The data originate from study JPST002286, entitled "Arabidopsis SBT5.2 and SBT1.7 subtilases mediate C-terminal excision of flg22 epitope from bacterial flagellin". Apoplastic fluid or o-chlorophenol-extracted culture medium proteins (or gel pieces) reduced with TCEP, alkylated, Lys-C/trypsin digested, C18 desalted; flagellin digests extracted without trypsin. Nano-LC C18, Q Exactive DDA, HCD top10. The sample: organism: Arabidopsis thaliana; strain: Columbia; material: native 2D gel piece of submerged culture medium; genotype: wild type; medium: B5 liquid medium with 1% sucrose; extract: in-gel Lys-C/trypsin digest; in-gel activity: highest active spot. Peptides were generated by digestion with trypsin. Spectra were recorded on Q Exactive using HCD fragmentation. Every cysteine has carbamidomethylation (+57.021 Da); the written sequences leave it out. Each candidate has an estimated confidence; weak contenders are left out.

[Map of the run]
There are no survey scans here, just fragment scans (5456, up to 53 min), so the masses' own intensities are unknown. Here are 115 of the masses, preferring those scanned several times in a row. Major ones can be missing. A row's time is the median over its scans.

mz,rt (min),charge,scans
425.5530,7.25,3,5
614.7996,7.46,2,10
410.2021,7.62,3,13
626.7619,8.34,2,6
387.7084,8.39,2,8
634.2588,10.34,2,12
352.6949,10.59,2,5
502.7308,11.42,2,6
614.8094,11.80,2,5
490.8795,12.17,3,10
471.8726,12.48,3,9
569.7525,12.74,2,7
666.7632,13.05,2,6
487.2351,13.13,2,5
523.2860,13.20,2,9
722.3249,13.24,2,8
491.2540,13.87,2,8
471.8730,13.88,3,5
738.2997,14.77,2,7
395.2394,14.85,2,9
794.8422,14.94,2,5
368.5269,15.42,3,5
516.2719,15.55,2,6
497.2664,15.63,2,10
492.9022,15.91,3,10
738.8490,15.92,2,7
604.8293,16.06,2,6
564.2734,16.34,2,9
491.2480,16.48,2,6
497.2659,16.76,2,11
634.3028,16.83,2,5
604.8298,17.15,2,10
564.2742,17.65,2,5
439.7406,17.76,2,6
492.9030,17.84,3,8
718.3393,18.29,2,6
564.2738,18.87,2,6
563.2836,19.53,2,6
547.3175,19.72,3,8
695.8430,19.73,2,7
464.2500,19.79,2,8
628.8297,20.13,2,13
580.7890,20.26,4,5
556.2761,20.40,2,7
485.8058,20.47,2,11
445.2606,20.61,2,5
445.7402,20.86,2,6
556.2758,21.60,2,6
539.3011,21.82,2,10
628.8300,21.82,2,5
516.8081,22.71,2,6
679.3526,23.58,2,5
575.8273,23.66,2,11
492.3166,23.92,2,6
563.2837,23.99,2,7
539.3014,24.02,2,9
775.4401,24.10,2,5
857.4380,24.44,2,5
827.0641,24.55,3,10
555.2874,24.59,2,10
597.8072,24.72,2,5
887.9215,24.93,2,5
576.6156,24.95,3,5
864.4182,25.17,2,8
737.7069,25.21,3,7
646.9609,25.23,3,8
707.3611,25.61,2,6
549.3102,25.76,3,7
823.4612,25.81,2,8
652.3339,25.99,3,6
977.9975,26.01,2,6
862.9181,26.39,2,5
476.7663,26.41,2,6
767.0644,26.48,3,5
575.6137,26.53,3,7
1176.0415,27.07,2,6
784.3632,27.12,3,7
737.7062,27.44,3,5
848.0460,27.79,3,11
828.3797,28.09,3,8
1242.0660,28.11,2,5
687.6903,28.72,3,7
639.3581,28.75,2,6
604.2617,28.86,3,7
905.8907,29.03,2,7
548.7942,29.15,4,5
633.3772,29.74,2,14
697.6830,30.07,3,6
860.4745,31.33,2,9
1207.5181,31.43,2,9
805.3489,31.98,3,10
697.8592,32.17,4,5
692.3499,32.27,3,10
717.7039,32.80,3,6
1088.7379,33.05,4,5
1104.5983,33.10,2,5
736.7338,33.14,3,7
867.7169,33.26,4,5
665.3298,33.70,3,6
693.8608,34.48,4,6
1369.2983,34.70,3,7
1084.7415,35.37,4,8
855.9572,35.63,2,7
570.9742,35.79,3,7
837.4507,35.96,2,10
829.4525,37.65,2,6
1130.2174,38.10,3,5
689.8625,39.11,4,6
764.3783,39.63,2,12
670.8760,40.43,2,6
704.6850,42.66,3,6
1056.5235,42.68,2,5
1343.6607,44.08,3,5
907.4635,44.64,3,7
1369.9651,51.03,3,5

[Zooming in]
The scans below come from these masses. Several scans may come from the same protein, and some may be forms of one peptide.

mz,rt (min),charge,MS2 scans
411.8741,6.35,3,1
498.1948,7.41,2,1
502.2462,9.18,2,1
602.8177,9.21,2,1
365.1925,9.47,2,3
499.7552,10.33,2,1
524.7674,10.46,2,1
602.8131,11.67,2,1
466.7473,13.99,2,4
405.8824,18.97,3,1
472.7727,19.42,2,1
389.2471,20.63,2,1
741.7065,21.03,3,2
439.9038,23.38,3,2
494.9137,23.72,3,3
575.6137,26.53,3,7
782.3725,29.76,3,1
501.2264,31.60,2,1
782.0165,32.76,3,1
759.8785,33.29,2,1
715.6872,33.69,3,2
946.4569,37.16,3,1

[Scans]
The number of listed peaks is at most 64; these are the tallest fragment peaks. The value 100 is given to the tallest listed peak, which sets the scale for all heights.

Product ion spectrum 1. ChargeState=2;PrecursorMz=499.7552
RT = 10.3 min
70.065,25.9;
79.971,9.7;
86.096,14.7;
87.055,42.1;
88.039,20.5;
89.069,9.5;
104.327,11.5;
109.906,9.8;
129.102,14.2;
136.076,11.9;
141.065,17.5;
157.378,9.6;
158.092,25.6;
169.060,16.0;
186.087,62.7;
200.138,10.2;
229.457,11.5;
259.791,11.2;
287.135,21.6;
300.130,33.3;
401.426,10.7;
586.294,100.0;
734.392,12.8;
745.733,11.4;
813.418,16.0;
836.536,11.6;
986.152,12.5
Ranking: {"NANIPNAER": "90%"}
Source protein: glucan endo-1,3-beta-D-glucosidase (AN1_LOCUS22605, A0A654G246, Arabidopsis thaliana)
Fragment assignments: 586.294 y5; 813.418 y7; 186.087 b2; 300.130 b3; 287.135 y2-NH3; 169.060 b2-NH3; 87.055 a1; 158.092 a2; 70.065 imm(P); 86.096 imm(L/I)

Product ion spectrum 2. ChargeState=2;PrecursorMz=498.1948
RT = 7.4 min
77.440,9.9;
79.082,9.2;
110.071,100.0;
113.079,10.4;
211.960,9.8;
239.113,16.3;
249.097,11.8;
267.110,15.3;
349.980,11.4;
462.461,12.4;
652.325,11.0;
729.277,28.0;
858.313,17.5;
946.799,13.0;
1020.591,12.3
Ranking: {"HECACYR": "90%"}
Source protein: Gibberellin-regulated protein 7 (GASA7, O82328, Arabidopsis thaliana)
Fragment assignments: 729.277 y5; 858.313 y6; 267.110 b2; 249.097 b2-H2O; 239.113 a2; 110.071 imm(H)

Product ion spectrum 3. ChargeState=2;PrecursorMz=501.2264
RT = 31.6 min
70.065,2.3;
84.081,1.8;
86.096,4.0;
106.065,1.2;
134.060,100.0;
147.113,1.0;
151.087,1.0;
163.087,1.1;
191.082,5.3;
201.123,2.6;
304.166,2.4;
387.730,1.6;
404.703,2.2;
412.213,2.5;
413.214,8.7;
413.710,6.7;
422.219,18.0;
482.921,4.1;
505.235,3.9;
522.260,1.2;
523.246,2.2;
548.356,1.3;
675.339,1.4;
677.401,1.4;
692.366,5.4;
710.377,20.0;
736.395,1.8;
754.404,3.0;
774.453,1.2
Ranking: no confident match

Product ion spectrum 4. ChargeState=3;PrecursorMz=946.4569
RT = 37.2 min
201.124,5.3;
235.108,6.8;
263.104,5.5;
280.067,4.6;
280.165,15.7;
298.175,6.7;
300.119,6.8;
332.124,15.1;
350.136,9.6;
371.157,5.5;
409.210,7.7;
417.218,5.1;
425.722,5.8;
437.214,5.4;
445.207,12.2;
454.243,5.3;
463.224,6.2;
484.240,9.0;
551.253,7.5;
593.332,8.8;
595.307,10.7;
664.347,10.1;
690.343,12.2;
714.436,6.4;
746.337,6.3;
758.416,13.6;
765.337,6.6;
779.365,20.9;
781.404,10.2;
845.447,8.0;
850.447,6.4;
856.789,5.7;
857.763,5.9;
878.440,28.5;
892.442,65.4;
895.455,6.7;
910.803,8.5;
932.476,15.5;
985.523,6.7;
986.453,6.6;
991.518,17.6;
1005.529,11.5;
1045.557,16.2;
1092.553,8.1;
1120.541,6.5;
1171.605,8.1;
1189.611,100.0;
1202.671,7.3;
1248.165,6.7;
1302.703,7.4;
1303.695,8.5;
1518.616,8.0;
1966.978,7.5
Ranking: {"DFSLQVGNQESGCLLPSLPSDAIFDK": "90%"}
Source protein: Uncharacterized GPI-anchored protein At1g61900 (At1g61900, Q8GUI4, Arabidopsis thaliana)
Fragment assignments: 409.210 y3; 593.332 y5; 892.442 y8; 1005.529 y9; 1092.553 y10; 1189.611 y11; 595.307 y11^2+; 1302.703 y12; 263.104 b2; 350.136 b3; 463.224 b4; 690.343 b6; 1171.605 y11-H2O; 332.124 b3-H2O; 445.207 b4-H2O; 235.108 a2; 201.124 internal SL; 280.165 internal LPS-H2O; 298.175 internal LPS; 300.119 internal PSD; 371.157 internal PSDA; 484.240 internal PSDAI; 1303.695 y12 iso1

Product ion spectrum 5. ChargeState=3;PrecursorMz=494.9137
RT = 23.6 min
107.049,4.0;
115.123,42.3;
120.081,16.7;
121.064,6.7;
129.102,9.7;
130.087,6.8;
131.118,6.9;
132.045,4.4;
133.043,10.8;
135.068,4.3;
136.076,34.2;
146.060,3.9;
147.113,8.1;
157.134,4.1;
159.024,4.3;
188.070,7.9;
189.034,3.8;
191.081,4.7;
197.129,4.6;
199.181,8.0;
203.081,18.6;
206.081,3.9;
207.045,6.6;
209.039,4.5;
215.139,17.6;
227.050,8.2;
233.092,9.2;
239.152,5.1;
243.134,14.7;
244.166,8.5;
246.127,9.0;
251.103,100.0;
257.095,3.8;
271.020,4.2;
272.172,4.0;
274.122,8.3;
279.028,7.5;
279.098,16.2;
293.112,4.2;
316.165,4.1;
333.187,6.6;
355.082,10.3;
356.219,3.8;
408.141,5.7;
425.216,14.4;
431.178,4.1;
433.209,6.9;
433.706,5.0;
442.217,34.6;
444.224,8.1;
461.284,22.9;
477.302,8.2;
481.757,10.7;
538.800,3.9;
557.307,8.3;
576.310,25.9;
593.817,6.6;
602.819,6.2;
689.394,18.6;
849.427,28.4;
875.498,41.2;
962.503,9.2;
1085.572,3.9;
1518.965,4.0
Ranking: {"YDELAGRALSEMK": "90%"}
Source protein: RNA-binding reverse transcriptase, putative (DUF1204) (At4g20700, Q9SVH7, Arabidopsis thaliana)
Fragment assignments: 147.113 y1; 962.503 y9; 481.757 y9^2+; 602.819 y11^2+; 279.098 b2; 408.141 b3; 129.102 y1-H2O; 130.087 y1-NH3; 593.817 y11-H2O^2+; 251.103 a2; 136.076 imm(Y)

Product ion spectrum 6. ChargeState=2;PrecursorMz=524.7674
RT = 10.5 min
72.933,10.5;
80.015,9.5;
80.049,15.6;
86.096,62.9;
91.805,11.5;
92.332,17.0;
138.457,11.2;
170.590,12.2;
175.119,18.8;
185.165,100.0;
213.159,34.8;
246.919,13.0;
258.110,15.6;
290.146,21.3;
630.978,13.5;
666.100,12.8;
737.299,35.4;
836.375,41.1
Ranking: {"VIVGSSTDDR": "90%"}
Source protein: Beta-fructofuranosidase, insoluble isoenzyme CWINV3 (CWINV3, Q67XZ3, Arabidopsis thaliana)
Fragment assignments: 175.119 y1; 290.146 y2; 737.299 y7; 836.375 y8; 213.159 b2; 185.165 a2; 86.096 imm(L/I)

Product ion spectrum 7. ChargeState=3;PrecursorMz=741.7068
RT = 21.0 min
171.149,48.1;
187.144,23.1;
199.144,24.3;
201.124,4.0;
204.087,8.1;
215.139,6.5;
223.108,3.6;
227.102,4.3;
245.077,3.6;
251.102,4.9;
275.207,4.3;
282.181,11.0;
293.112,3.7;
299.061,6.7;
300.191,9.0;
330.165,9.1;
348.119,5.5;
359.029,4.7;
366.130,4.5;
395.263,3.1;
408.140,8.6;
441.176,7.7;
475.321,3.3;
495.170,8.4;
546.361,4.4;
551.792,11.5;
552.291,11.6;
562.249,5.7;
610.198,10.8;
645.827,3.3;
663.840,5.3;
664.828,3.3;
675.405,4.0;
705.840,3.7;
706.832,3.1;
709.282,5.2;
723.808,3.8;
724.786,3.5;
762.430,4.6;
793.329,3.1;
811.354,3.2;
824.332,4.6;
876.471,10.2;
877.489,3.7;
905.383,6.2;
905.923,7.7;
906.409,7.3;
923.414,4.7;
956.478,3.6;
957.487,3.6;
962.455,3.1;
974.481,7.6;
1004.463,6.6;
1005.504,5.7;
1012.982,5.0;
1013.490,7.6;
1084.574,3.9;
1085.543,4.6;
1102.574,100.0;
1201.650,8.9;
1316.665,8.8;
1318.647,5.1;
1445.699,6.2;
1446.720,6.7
Ranking: {"VVTIDSYEDVPENSEASLKK": "99%"}
Source protein: Probable cysteine protease RD21B (RD21B, Q9FMH8, Arabidopsis thaliana)
Fragment assignments: 275.207 y2; 475.321 y4; 546.361 y5; 675.405 y6; 762.430 y7; 876.471 y8; 1005.504 y9; 1102.574 y10; 551.792 y10^2+; 1201.650 y11; 1316.665 y12; 1445.699 y13; 905.923 y16^2+; 962.455 y17^2+; 1012.982 y18^2+; 199.144 b2; 300.191 b3; 1084.574 y10-H2O; 1085.543 y10-NH3; 282.181 b3-H2O; 395.263 b4-H2O; 1004.463 b9-H2O; 171.149 a2; 187.144 internal TI-CO; 201.124 internal VT; 215.139 internal TI; 223.108 internal SY-CO; 227.102 internal PE; 245.077 internal ED; 251.102 internal SY; 293.112 internal YE; 330.165 internal TID; 348.119 internal DSY-H2O; 366.130 internal DSY; 408.140 internal YED; 495.170 internal DSYE; 552.291 y10^2+ iso1; 1013.490 y18^2+ iso1

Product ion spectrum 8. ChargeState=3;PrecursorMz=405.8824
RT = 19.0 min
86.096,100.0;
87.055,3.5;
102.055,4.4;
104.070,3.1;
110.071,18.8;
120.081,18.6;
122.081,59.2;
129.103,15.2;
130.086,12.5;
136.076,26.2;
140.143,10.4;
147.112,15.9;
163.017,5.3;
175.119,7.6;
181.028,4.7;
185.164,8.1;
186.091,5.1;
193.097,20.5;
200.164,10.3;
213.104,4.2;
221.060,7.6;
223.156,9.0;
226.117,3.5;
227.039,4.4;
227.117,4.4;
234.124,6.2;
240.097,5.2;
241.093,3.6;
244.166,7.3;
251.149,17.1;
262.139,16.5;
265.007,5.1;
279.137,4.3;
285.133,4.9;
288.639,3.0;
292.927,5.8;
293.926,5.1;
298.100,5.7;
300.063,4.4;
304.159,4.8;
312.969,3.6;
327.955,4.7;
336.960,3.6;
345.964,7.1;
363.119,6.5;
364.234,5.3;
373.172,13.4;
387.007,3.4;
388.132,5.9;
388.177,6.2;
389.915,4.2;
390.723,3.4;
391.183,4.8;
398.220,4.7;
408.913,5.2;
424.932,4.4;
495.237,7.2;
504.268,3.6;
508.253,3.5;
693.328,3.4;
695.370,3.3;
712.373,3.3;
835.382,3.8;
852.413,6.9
Ranking: {"ILHFSNLEDK": "99%"}
Source protein: a variant or close relative of MATH domain-containing protein (AXX17_At5g26270, A0A178UBW1, Arabidopsis thaliana)
Fragment assignments: 147.112 y1; 262.139 y2; 391.183 y3; 504.268 y4; 852.413 y7; 495.237 y8^2+; 364.234 b3; 712.373 b6; 129.103 y1-H2O; 130.086 y1-NH3; 373.172 y3-H2O; 835.382 y7-NH3; 398.220 internal LHF; 86.096 imm(L/I); 87.055 imm(N); 102.055 imm(E); 110.071 imm(H); 120.081 imm(F)

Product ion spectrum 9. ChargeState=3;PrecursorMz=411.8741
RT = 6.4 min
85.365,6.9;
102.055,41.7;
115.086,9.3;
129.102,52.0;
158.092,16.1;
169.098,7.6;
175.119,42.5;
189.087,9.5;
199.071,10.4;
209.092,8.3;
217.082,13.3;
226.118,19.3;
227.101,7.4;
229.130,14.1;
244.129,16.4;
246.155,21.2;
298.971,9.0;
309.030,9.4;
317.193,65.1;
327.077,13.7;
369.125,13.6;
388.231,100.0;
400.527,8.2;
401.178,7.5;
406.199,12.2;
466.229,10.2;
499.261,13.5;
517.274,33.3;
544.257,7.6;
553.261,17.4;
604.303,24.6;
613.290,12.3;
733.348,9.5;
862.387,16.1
Ranking: {"KDKEESEAAAR": "99%"}
Source protein: Late embryogenesis abundant (LEA) protein-like protein (At5g60530, A0A654GCX5, Arabidopsis thaliana)
Fragment assignments: 175.119 y1; 246.155 y2; 317.193 y3; 388.231 y4; 517.274 y5; 604.303 y6; 733.348 y7; 862.387 y8; 553.261 y10^2+; 244.129 b2; 158.092 y1-NH3; 229.130 y2-NH3; 499.261 y5-H2O; 544.257 y10-H2O^2+; 226.118 b2-H2O; 227.101 b2-NH3; 406.199 precursor-NH3^3+; 189.087 internal ES-CO; 199.071 internal ES-H2O; 217.082 internal ES; 102.055 imm(E)

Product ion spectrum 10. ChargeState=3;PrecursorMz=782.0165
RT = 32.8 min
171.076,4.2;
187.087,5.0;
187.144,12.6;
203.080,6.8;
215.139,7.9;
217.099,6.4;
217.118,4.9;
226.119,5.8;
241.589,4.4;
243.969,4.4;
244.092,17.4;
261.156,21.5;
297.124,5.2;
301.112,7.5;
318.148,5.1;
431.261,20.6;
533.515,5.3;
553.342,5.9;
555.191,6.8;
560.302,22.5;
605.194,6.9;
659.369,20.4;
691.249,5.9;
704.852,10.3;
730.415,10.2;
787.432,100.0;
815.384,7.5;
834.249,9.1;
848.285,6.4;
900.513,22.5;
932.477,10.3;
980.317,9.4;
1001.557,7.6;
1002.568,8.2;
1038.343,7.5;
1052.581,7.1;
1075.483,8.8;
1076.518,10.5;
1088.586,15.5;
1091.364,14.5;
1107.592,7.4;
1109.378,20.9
Ranking: {"DQGSCGSCWAFSTIGAVEGINK": "99%"}
Source protein: Probable cysteine protease RD21B (RD21B, Q9FMH8, Arabidopsis thaliana)
Fragment assignments: 261.156 y2; 431.261 y4; 560.302 y5; 659.369 y6; 730.415 y7; 787.432 y8; 900.513 y9; 1001.557 y10; 1088.586 y11; 244.092 b2; 301.112 b3; 605.194 b6; 1038.343 b9; 1109.378 b10; 834.249 b8-H2O; 1091.364 b10-H2O; 187.144 internal TI-CO; 215.139 internal TI; 1002.568 y10 iso1

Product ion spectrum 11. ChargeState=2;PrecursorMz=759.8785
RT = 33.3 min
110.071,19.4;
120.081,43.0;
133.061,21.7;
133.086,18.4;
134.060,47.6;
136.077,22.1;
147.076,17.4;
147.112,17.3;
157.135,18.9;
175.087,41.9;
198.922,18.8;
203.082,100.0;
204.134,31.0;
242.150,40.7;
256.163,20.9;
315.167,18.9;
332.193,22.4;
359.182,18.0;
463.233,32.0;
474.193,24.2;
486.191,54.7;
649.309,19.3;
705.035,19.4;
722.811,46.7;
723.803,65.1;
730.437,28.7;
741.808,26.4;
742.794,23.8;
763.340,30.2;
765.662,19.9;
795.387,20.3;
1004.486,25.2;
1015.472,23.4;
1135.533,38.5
Ranking: {"AALQMLQNWMQGK": "99%"}
Source protein: Serine carboxypeptidase-like 48 (SCPL48, Q56WF8, Arabidopsis thaliana)
Fragment assignments: 147.112 y1; 204.134 y2; 332.193 y3; 463.233 y4; 649.309 y5; 763.340 y6; 1004.486 y8; 1135.533 y9; 256.163 b3; 315.167 y3-NH3

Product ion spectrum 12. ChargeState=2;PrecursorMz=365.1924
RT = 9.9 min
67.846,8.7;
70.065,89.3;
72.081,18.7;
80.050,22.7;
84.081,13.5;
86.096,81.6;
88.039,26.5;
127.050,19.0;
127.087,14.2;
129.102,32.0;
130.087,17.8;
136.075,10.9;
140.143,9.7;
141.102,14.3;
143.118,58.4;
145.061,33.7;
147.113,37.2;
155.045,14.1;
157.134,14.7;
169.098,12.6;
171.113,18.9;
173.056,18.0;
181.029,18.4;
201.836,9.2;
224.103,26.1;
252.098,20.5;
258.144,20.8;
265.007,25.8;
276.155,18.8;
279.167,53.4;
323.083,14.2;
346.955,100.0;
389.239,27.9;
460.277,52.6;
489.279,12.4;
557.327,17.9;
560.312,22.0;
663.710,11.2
Ranking: {"DGPALEK": "99%"}
Source protein: Gibberellin-regulated protein 7 (GASA7, O82328, Arabidopsis thaliana) (or a close relative)
Fragment assignments: 147.113 y1; 276.155 y2; 389.239 y3; 460.277 y4; 557.327 y5; 279.167 y5^2+; 173.056 b2; 129.102 y1-H2O; 130.087 y1-NH3; 258.144 y2-H2O; 155.045 b2-H2O; 252.098 b3-H2O; 88.039 a1; 145.061 a2; 141.102 internal PA-CO; 169.098 internal PA; 70.065 imm(P); 84.081 imm(K-NH3); 86.096 imm(L/I)

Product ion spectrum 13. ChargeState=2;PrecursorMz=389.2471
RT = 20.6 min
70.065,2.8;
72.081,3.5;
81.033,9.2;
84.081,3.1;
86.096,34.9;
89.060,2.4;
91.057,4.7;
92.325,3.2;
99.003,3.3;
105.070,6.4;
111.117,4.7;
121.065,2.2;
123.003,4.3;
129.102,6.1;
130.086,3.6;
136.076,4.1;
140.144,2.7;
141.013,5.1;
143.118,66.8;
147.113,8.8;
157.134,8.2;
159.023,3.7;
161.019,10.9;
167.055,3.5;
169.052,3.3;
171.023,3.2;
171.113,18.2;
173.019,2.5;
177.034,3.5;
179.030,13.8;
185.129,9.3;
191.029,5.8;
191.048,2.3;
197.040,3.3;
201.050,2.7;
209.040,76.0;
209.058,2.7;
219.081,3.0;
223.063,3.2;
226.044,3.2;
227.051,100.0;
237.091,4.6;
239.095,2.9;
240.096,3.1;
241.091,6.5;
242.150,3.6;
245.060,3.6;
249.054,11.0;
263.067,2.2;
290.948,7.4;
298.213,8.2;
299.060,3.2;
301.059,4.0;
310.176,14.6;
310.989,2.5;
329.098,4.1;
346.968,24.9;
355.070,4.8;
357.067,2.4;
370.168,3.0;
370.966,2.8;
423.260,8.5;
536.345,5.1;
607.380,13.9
Ranking: {"GLAILYK": "75%"}
Source protein: Beta-fructofuranosidase, insoluble isoenzyme CWINV3 (CWINV3, Q67XZ3, Arabidopsis thaliana), if the peptide is right
Fragment assignments: 147.113 y1; 310.176 y2; 423.260 y3; 536.345 y4; 607.380 y5; 171.113 b2; 242.150 b3; 129.102 y1-H2O; 130.086 y1-NH3; 143.118 a2; 298.213 internal LAI; 84.081 imm(K-NH3); 86.096 imm(L/I); 136.076 imm(Y)

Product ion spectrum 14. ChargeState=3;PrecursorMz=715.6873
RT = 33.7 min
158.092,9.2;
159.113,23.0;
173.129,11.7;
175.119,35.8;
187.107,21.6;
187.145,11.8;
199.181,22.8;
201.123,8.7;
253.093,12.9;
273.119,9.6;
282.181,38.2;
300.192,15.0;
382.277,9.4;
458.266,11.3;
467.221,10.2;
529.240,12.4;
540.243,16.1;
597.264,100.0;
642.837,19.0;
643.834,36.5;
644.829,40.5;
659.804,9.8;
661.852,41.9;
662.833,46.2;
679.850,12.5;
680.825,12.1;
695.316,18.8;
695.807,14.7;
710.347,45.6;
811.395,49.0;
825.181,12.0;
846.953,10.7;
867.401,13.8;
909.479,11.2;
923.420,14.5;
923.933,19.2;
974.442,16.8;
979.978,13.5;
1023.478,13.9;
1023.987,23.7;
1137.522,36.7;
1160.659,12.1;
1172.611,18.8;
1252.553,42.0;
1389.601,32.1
Ranking: {"VSLIETLHDYYTIGSYDR": "99%"}
Source protein: Beta-fructofuranosidase, insoluble isoenzyme CWINV3 (CWINV3, Q67XZ3, Arabidopsis thaliana)
Fragment assignments: 175.119 y1; 540.243 y4; 597.264 y5; 710.347 y6; 811.395 y7; 1137.522 y9; 1252.553 y10; 1389.601 y11; 695.316 y11^2+; 979.978 y16^2+; 187.107 b2; 300.192 b3; 158.092 y1-NH3; 273.119 y2-NH3; 282.181 b3-H2O; 159.113 a2; 173.129 internal SL-CO; 201.123 internal SL; 253.093 internal HD; 467.221 internal TLHD; 529.240 internal LHDY

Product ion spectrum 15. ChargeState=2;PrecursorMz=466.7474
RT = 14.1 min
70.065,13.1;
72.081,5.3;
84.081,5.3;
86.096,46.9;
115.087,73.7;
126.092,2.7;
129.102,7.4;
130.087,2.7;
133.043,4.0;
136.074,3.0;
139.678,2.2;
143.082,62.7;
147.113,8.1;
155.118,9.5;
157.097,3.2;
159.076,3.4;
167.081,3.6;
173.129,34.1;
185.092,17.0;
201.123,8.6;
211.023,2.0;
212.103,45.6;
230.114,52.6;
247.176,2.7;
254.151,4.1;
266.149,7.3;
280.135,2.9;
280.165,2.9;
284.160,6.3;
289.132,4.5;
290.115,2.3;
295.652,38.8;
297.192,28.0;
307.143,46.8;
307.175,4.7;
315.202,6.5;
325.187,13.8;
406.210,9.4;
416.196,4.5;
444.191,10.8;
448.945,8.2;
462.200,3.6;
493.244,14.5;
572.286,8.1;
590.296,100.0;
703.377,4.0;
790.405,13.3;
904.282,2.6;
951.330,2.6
Ranking: {"AASLPSVCK": "99%"}
Source protein: Non-specific lipid transfer protein GPI-anchored 11 (LTPG11, Q9ZQI8, Arabidopsis thaliana)
Fragment assignments: 147.113 y1; 307.143 y2; 406.210 y3; 493.244 y4; 590.296 y5; 295.652 y5^2+; 703.377 y6; 790.405 y7; 143.082 b2; 230.114 b3; 129.102 y1-H2O; 130.087 y1-NH3; 289.132 y2-H2O; 290.115 y2-NH3; 572.286 y5-H2O; 212.103 b3-H2O; 325.187 b4-H2O; 115.087 a2; 157.097 internal PS-CO; 159.076 internal AS; 167.081 internal PS-H2O; 173.129 internal SL-CO; 185.092 internal PS; 201.123 internal SL; 266.149 internal PSV-H2O; 284.160 internal PSV; 444.191 internal PSVC; 70.065 imm(P); 72.081 imm(V); 84.081 imm(K-NH3); 86.096 imm(L/I); 133.043 imm(C(cam))

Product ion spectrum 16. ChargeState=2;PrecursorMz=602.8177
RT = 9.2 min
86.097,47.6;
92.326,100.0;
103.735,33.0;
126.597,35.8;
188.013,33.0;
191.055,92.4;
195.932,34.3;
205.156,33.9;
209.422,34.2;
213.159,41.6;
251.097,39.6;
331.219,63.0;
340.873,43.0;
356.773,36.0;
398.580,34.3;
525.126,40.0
Ranking: {"VIVGSSTDDRR": "60%"}
Source protein: Beta-fructofuranosidase, insoluble isoenzyme CWINV3 (CWINV3, Q67XZ3, Arabidopsis thaliana), if the peptide is right
Fragment assignments: 331.219 y2; 213.159 b2; 86.097 imm(L/I)

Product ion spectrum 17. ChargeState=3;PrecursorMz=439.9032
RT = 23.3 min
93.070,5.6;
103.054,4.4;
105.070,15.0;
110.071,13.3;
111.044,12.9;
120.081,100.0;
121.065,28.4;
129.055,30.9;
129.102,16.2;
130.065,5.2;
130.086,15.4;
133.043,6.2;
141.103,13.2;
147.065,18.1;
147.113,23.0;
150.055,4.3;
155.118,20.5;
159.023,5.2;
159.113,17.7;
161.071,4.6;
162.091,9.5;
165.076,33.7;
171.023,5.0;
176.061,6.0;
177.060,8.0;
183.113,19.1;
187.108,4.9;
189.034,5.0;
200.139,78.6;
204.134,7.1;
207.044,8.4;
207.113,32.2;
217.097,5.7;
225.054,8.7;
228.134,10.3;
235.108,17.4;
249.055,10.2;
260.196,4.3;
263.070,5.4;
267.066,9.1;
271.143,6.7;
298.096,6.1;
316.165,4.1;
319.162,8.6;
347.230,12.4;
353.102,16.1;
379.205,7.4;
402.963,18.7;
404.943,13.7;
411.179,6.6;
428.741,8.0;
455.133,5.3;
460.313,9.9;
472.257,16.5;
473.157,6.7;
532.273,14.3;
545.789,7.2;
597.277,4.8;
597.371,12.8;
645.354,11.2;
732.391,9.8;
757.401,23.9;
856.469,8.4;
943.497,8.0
Ranking: {"NIFSVCHISLK": "99%"}
Source protein: Uncharacterized GPI-anchored protein At1g61900 (At1g61900, Q8GUI4, Arabidopsis thaliana)
Fragment assignments: 147.113 y1; 260.196 y2; 347.230 y3; 460.313 y4; 597.371 y5; 757.401 y6; 379.205 y6^2+; 856.469 y7; 428.741 y7^2+; 943.497 y8; 472.257 y8^2+; 545.789 y9^2+; 228.134 b2; 129.102 y1-H2O; 130.086 y1-NH3; 200.139 a2; 159.113 internal SV-CO; 187.108 internal SV; 207.113 internal FS-CO; 217.097 internal FS-H2O; 235.108 internal FS; 298.096 internal CH; 411.179 internal CHI; 110.071 imm(H); 120.081 imm(F); 133.043 imm(C(cam))

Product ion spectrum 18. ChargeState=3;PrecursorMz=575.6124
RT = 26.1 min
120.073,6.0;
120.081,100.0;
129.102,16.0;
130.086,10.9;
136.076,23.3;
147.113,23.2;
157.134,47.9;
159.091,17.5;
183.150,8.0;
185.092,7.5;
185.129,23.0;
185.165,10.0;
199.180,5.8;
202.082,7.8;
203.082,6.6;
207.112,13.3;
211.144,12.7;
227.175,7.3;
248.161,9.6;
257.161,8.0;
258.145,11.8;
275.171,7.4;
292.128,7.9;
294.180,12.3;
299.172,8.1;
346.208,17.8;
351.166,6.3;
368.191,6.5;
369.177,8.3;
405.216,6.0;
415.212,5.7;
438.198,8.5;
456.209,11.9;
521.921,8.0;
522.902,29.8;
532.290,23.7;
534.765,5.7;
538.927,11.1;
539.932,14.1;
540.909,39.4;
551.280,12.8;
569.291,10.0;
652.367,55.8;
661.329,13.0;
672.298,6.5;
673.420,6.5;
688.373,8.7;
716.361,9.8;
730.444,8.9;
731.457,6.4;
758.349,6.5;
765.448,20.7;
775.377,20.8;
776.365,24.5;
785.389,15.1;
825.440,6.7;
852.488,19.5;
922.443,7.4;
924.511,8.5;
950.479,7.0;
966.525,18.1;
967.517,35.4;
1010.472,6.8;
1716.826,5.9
Ranking: {"IPPSSSFSFNEWAQK": "99%"}
Source protein: Early nodulin-like protein 15 (ENODL15, Q9SZ51, Arabidopsis thaliana)
Fragment assignments: 147.113 y1; 275.171 y2; 346.208 y3; 532.290 y4; 661.329 y5; 775.377 y6; 922.443 y7; 211.144 b2; 569.291 b6; 716.361 b7; 129.102 y1-H2O; 130.086 y1-NH3; 257.161 y2-H2O; 258.145 y2-NH3; 758.349 y6-NH3; 551.280 b6-H2O; 785.389 b8-H2O; 183.150 a2; 369.177 internal PPSS; 456.209 internal PPSSS; 120.081 imm(F); 159.091 imm(W)

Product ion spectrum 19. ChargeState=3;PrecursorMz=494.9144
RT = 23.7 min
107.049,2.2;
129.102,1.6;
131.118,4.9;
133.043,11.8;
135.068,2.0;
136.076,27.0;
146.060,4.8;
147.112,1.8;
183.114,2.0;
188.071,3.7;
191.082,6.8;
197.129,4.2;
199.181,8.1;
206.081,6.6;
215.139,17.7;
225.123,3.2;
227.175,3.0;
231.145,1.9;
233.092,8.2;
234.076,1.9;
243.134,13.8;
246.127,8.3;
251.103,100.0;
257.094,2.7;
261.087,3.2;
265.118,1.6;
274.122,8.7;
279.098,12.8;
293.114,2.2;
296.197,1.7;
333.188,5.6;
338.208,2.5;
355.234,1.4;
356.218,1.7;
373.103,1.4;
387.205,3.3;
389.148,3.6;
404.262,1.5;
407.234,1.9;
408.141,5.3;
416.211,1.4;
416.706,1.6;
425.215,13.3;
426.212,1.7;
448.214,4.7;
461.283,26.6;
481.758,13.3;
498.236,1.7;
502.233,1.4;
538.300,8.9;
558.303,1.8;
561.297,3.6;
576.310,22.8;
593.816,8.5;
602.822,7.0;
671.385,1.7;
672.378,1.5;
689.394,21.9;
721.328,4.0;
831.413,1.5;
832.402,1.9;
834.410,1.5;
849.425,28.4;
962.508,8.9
The same precursor as scan 5 and at about the same time. Recurring here: scan 5's b2, b3, y1, y9, y9^2+ and y11^2+.
Ranking: {"YDELAGRALSEMK": "90%"}
Source protein: RNA-binding reverse transcriptase, putative (DUF1204) (At4g20700, Q9SVH7, Arabidopsis thaliana)
Fragment assignments: 147.112 y1; 962.508 y9; 481.758 y9^2+; 538.300 y10^2+; 602.822 y11^2+; 279.098 b2; 408.141 b3; 129.102 y1-H2O; 593.816 y11-H2O^2+; 261.087 b2-H2O; 251.103 a2; 136.076 imm(Y)

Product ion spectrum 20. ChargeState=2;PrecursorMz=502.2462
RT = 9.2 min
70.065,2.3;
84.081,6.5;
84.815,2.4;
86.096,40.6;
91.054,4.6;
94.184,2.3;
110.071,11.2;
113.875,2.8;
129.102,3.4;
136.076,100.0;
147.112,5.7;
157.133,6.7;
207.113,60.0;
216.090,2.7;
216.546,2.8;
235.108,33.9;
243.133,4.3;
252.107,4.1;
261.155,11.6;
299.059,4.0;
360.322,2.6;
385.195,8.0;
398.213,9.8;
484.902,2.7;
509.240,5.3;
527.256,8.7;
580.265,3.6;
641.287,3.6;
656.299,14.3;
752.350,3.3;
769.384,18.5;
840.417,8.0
Ranking: {"YAIEEHNK": "99%"}
Source protein: Cysteine proteinase inhibitor 4 (CYS4, Q84WT8, Arabidopsis thaliana)
Fragment assignments: 147.112 y1; 261.155 y2; 398.213 y3; 527.256 y4; 656.299 y5; 769.384 y6; 385.195 y6^2+; 840.417 y7; 235.108 b2; 129.102 y1-H2O; 752.350 y6-NH3; 207.113 a2; 243.133 internal IE; 252.107 internal HN; 84.081 imm(K-NH3); 86.096 imm(L/I); 110.071 imm(H); 136.076 imm(Y)

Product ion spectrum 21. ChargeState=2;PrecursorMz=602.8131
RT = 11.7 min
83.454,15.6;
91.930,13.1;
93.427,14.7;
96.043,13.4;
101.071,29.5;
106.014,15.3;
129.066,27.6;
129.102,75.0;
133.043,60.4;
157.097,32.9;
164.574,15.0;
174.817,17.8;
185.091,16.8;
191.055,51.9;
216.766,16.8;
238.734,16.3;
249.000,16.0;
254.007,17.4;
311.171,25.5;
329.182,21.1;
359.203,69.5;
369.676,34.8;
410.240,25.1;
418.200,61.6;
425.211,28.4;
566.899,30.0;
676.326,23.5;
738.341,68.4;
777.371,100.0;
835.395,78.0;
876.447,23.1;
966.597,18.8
Ranking: {"GVATVTTTDPSR": "90%"}
Source protein: Glucan endo-1,3-beta-glucosidase 3 (At2g01630, Q9ZU91, Arabidopsis thaliana)
Fragment assignments: 359.203 y3; 676.326 y6; 777.371 y7; 876.447 y8; 157.097 b2; 329.182 b4; 311.171 b4-H2O; 410.240 b5-H2O; 129.102 a2

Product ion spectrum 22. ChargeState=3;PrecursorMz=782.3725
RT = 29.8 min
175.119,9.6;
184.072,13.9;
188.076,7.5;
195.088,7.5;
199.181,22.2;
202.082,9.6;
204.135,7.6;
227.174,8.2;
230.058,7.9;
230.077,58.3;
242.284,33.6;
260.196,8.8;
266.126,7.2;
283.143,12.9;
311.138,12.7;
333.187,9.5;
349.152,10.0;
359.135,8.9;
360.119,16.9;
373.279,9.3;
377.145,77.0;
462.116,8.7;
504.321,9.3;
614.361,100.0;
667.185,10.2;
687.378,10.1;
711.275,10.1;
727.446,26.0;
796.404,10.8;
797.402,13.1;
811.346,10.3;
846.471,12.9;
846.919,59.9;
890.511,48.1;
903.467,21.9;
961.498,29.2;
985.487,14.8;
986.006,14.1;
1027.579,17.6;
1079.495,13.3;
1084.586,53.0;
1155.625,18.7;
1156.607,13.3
Ranking: {"NDFYITGESYAGHYIPALASR": "90%"}
Source protein: Serine carboxypeptidase-like 48 (SCPL48, Q56WF8, Arabidopsis thaliana)
Fragment assignments: 175.119 y1; 333.187 y3; 614.361 y6; 727.446 y7; 890.511 y8; 1027.579 y9; 1084.586 y10; 1155.625 y11; 796.404 y15^2+; 846.919 y16^2+; 903.467 y17^2+; 230.077 b2; 377.145 b3; 359.135 b3-H2O; 360.119 b3-NH3; 202.082 a2; 349.152 a3; 195.088 internal GH; 266.126 internal AGH; 283.143 internal FY-CO; 311.138 internal FY

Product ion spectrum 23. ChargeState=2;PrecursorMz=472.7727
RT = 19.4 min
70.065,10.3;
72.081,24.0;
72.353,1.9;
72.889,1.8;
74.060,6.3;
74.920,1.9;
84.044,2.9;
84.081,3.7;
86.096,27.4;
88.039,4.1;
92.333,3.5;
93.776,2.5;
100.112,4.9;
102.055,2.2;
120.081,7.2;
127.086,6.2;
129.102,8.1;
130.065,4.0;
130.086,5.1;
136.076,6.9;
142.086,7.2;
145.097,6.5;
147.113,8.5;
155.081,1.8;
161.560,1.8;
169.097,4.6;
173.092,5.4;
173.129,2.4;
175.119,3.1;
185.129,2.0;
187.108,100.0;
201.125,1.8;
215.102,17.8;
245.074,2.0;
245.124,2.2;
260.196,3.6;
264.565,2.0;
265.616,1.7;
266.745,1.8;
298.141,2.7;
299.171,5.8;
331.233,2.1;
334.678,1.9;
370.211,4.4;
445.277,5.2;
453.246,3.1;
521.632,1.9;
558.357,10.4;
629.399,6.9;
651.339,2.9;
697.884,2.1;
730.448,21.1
Ranking: {"DVTALNAIK": "99%"}
Source protein: At3g05990 (LLR3, Q9SFG3, Arabidopsis thaliana)
Fragment assignments: 147.113 y1; 260.196 y2; 331.233 y3; 445.277 y4; 558.357 y5; 629.399 y6; 730.448 y7; 215.102 b2; 129.102 y1-H2O; 130.086 y1-NH3; 298.141 b3-H2O; 88.039 a1; 187.108 a2; 145.097 internal TA-CO; 155.081 internal TA-H2O; 173.092 internal TA; 173.129 internal VT-CO; 185.129 internal AL; 201.125 internal VT; 299.171 internal ALN; 370.211 internal ALNA; 72.081 imm(V); 74.060 imm(T); 84.081 imm(K-NH3); 86.096 imm(L/I)

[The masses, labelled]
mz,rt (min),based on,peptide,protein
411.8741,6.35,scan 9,KDKEESEAAAR,Late embryogenesis abundant (LEA) protein-like protein (A0A654GCX5)
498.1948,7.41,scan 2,HECACYR,GASA7
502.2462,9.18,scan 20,YAIEEHNK,CYS4
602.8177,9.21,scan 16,VIVGSSTDDRR (uncertain),"CWINV3, if the peptide is right"
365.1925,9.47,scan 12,DGPALEK,GASA7 (or a close relative)
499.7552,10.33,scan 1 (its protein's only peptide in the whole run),NANIPNAER,"glucan endo-1,3-beta-D-glucosidase (A0A654G246) (rests on one peptide)"
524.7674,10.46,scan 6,VIVGSSTDDR,CWINV3
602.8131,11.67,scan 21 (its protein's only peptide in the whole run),GVATVTTTDPSR,At2g01630 (rests on one peptide)
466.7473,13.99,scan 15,AASLPSVCK,LTPG11
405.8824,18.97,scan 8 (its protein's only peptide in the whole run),ILHFSNLEDK,a variant or close relative of MATH domain-containing protein (A0A178UBW1) (rests on one peptide)
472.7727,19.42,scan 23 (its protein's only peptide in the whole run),DVTALNAIK,LLR3 (rests on one peptide)
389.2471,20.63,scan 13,GLAILYK (uncertain),"CWINV3, if the peptide is right"
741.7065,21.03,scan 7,VVTIDSYEDVPENSEASLKK,RD21B
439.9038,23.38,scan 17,NIFSVCHISLK,At1g61900
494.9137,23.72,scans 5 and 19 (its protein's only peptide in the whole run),YDELAGRALSEMK,"RNA-binding reverse transcriptase, putative (DUF1204) (Q9SVH7) (rests on one peptide)"
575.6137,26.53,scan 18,IPPSSSFSFNEWAQK,ENODL15
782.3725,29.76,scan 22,NDFYITGESYAGHYIPALASR,SCPL48
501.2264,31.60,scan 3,unknown,-
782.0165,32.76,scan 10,DQGSCGSCWAFSTIGAVEGINK,RD21B
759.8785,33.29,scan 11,AALQMLQNWMQGK,SCPL48
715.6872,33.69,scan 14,VSLIETLHDYYTIGSYDR,CWINV3
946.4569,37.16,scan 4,DFSLQVGNQESGCLLPSLPSDAIFDK,At1g61900

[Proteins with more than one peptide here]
- Scans 2 and 12: 2 peptides of Gibberellin-regulated protein 7 (GASA7, O82328, Arabidopsis thaliana). These scans cover residues 42-48 and 90-96 of its 108 residues. 1 of the peptides could also come from a close relative.
- Scans 4 and 17: 2 peptides of Uncharacterized GPI-anchored protein At1g61900 (At1g61900, Q8GUI4, Arabidopsis thaliana). These scans cover residues 327-363 of its 433 residues.
- Scans 6 and 14: 2 peptides of Beta-fructofuranosidase, insoluble isoenzyme CWINV3 (CWINV3, Q67XZ3, Arabidopsis thaliana). These scans cover residues 194-203 and 266-283 of its 594 residues. Scans 13 and 16 may belong here too.
- Scans 7 and 10: 2 peptides of Probable cysteine protease RD21B (RD21B, Q9FMH8, Arabidopsis thaliana). These scans cover residues 155-176 and 243-262 of its 463 residues.
- Scans 11 and 22: 2 peptides of Serine carboxypeptidase-like 48 (SCPL48, Q56WF8, Arabidopsis thaliana). These scans cover residues 223-243 and 487-499 of its 510 residues.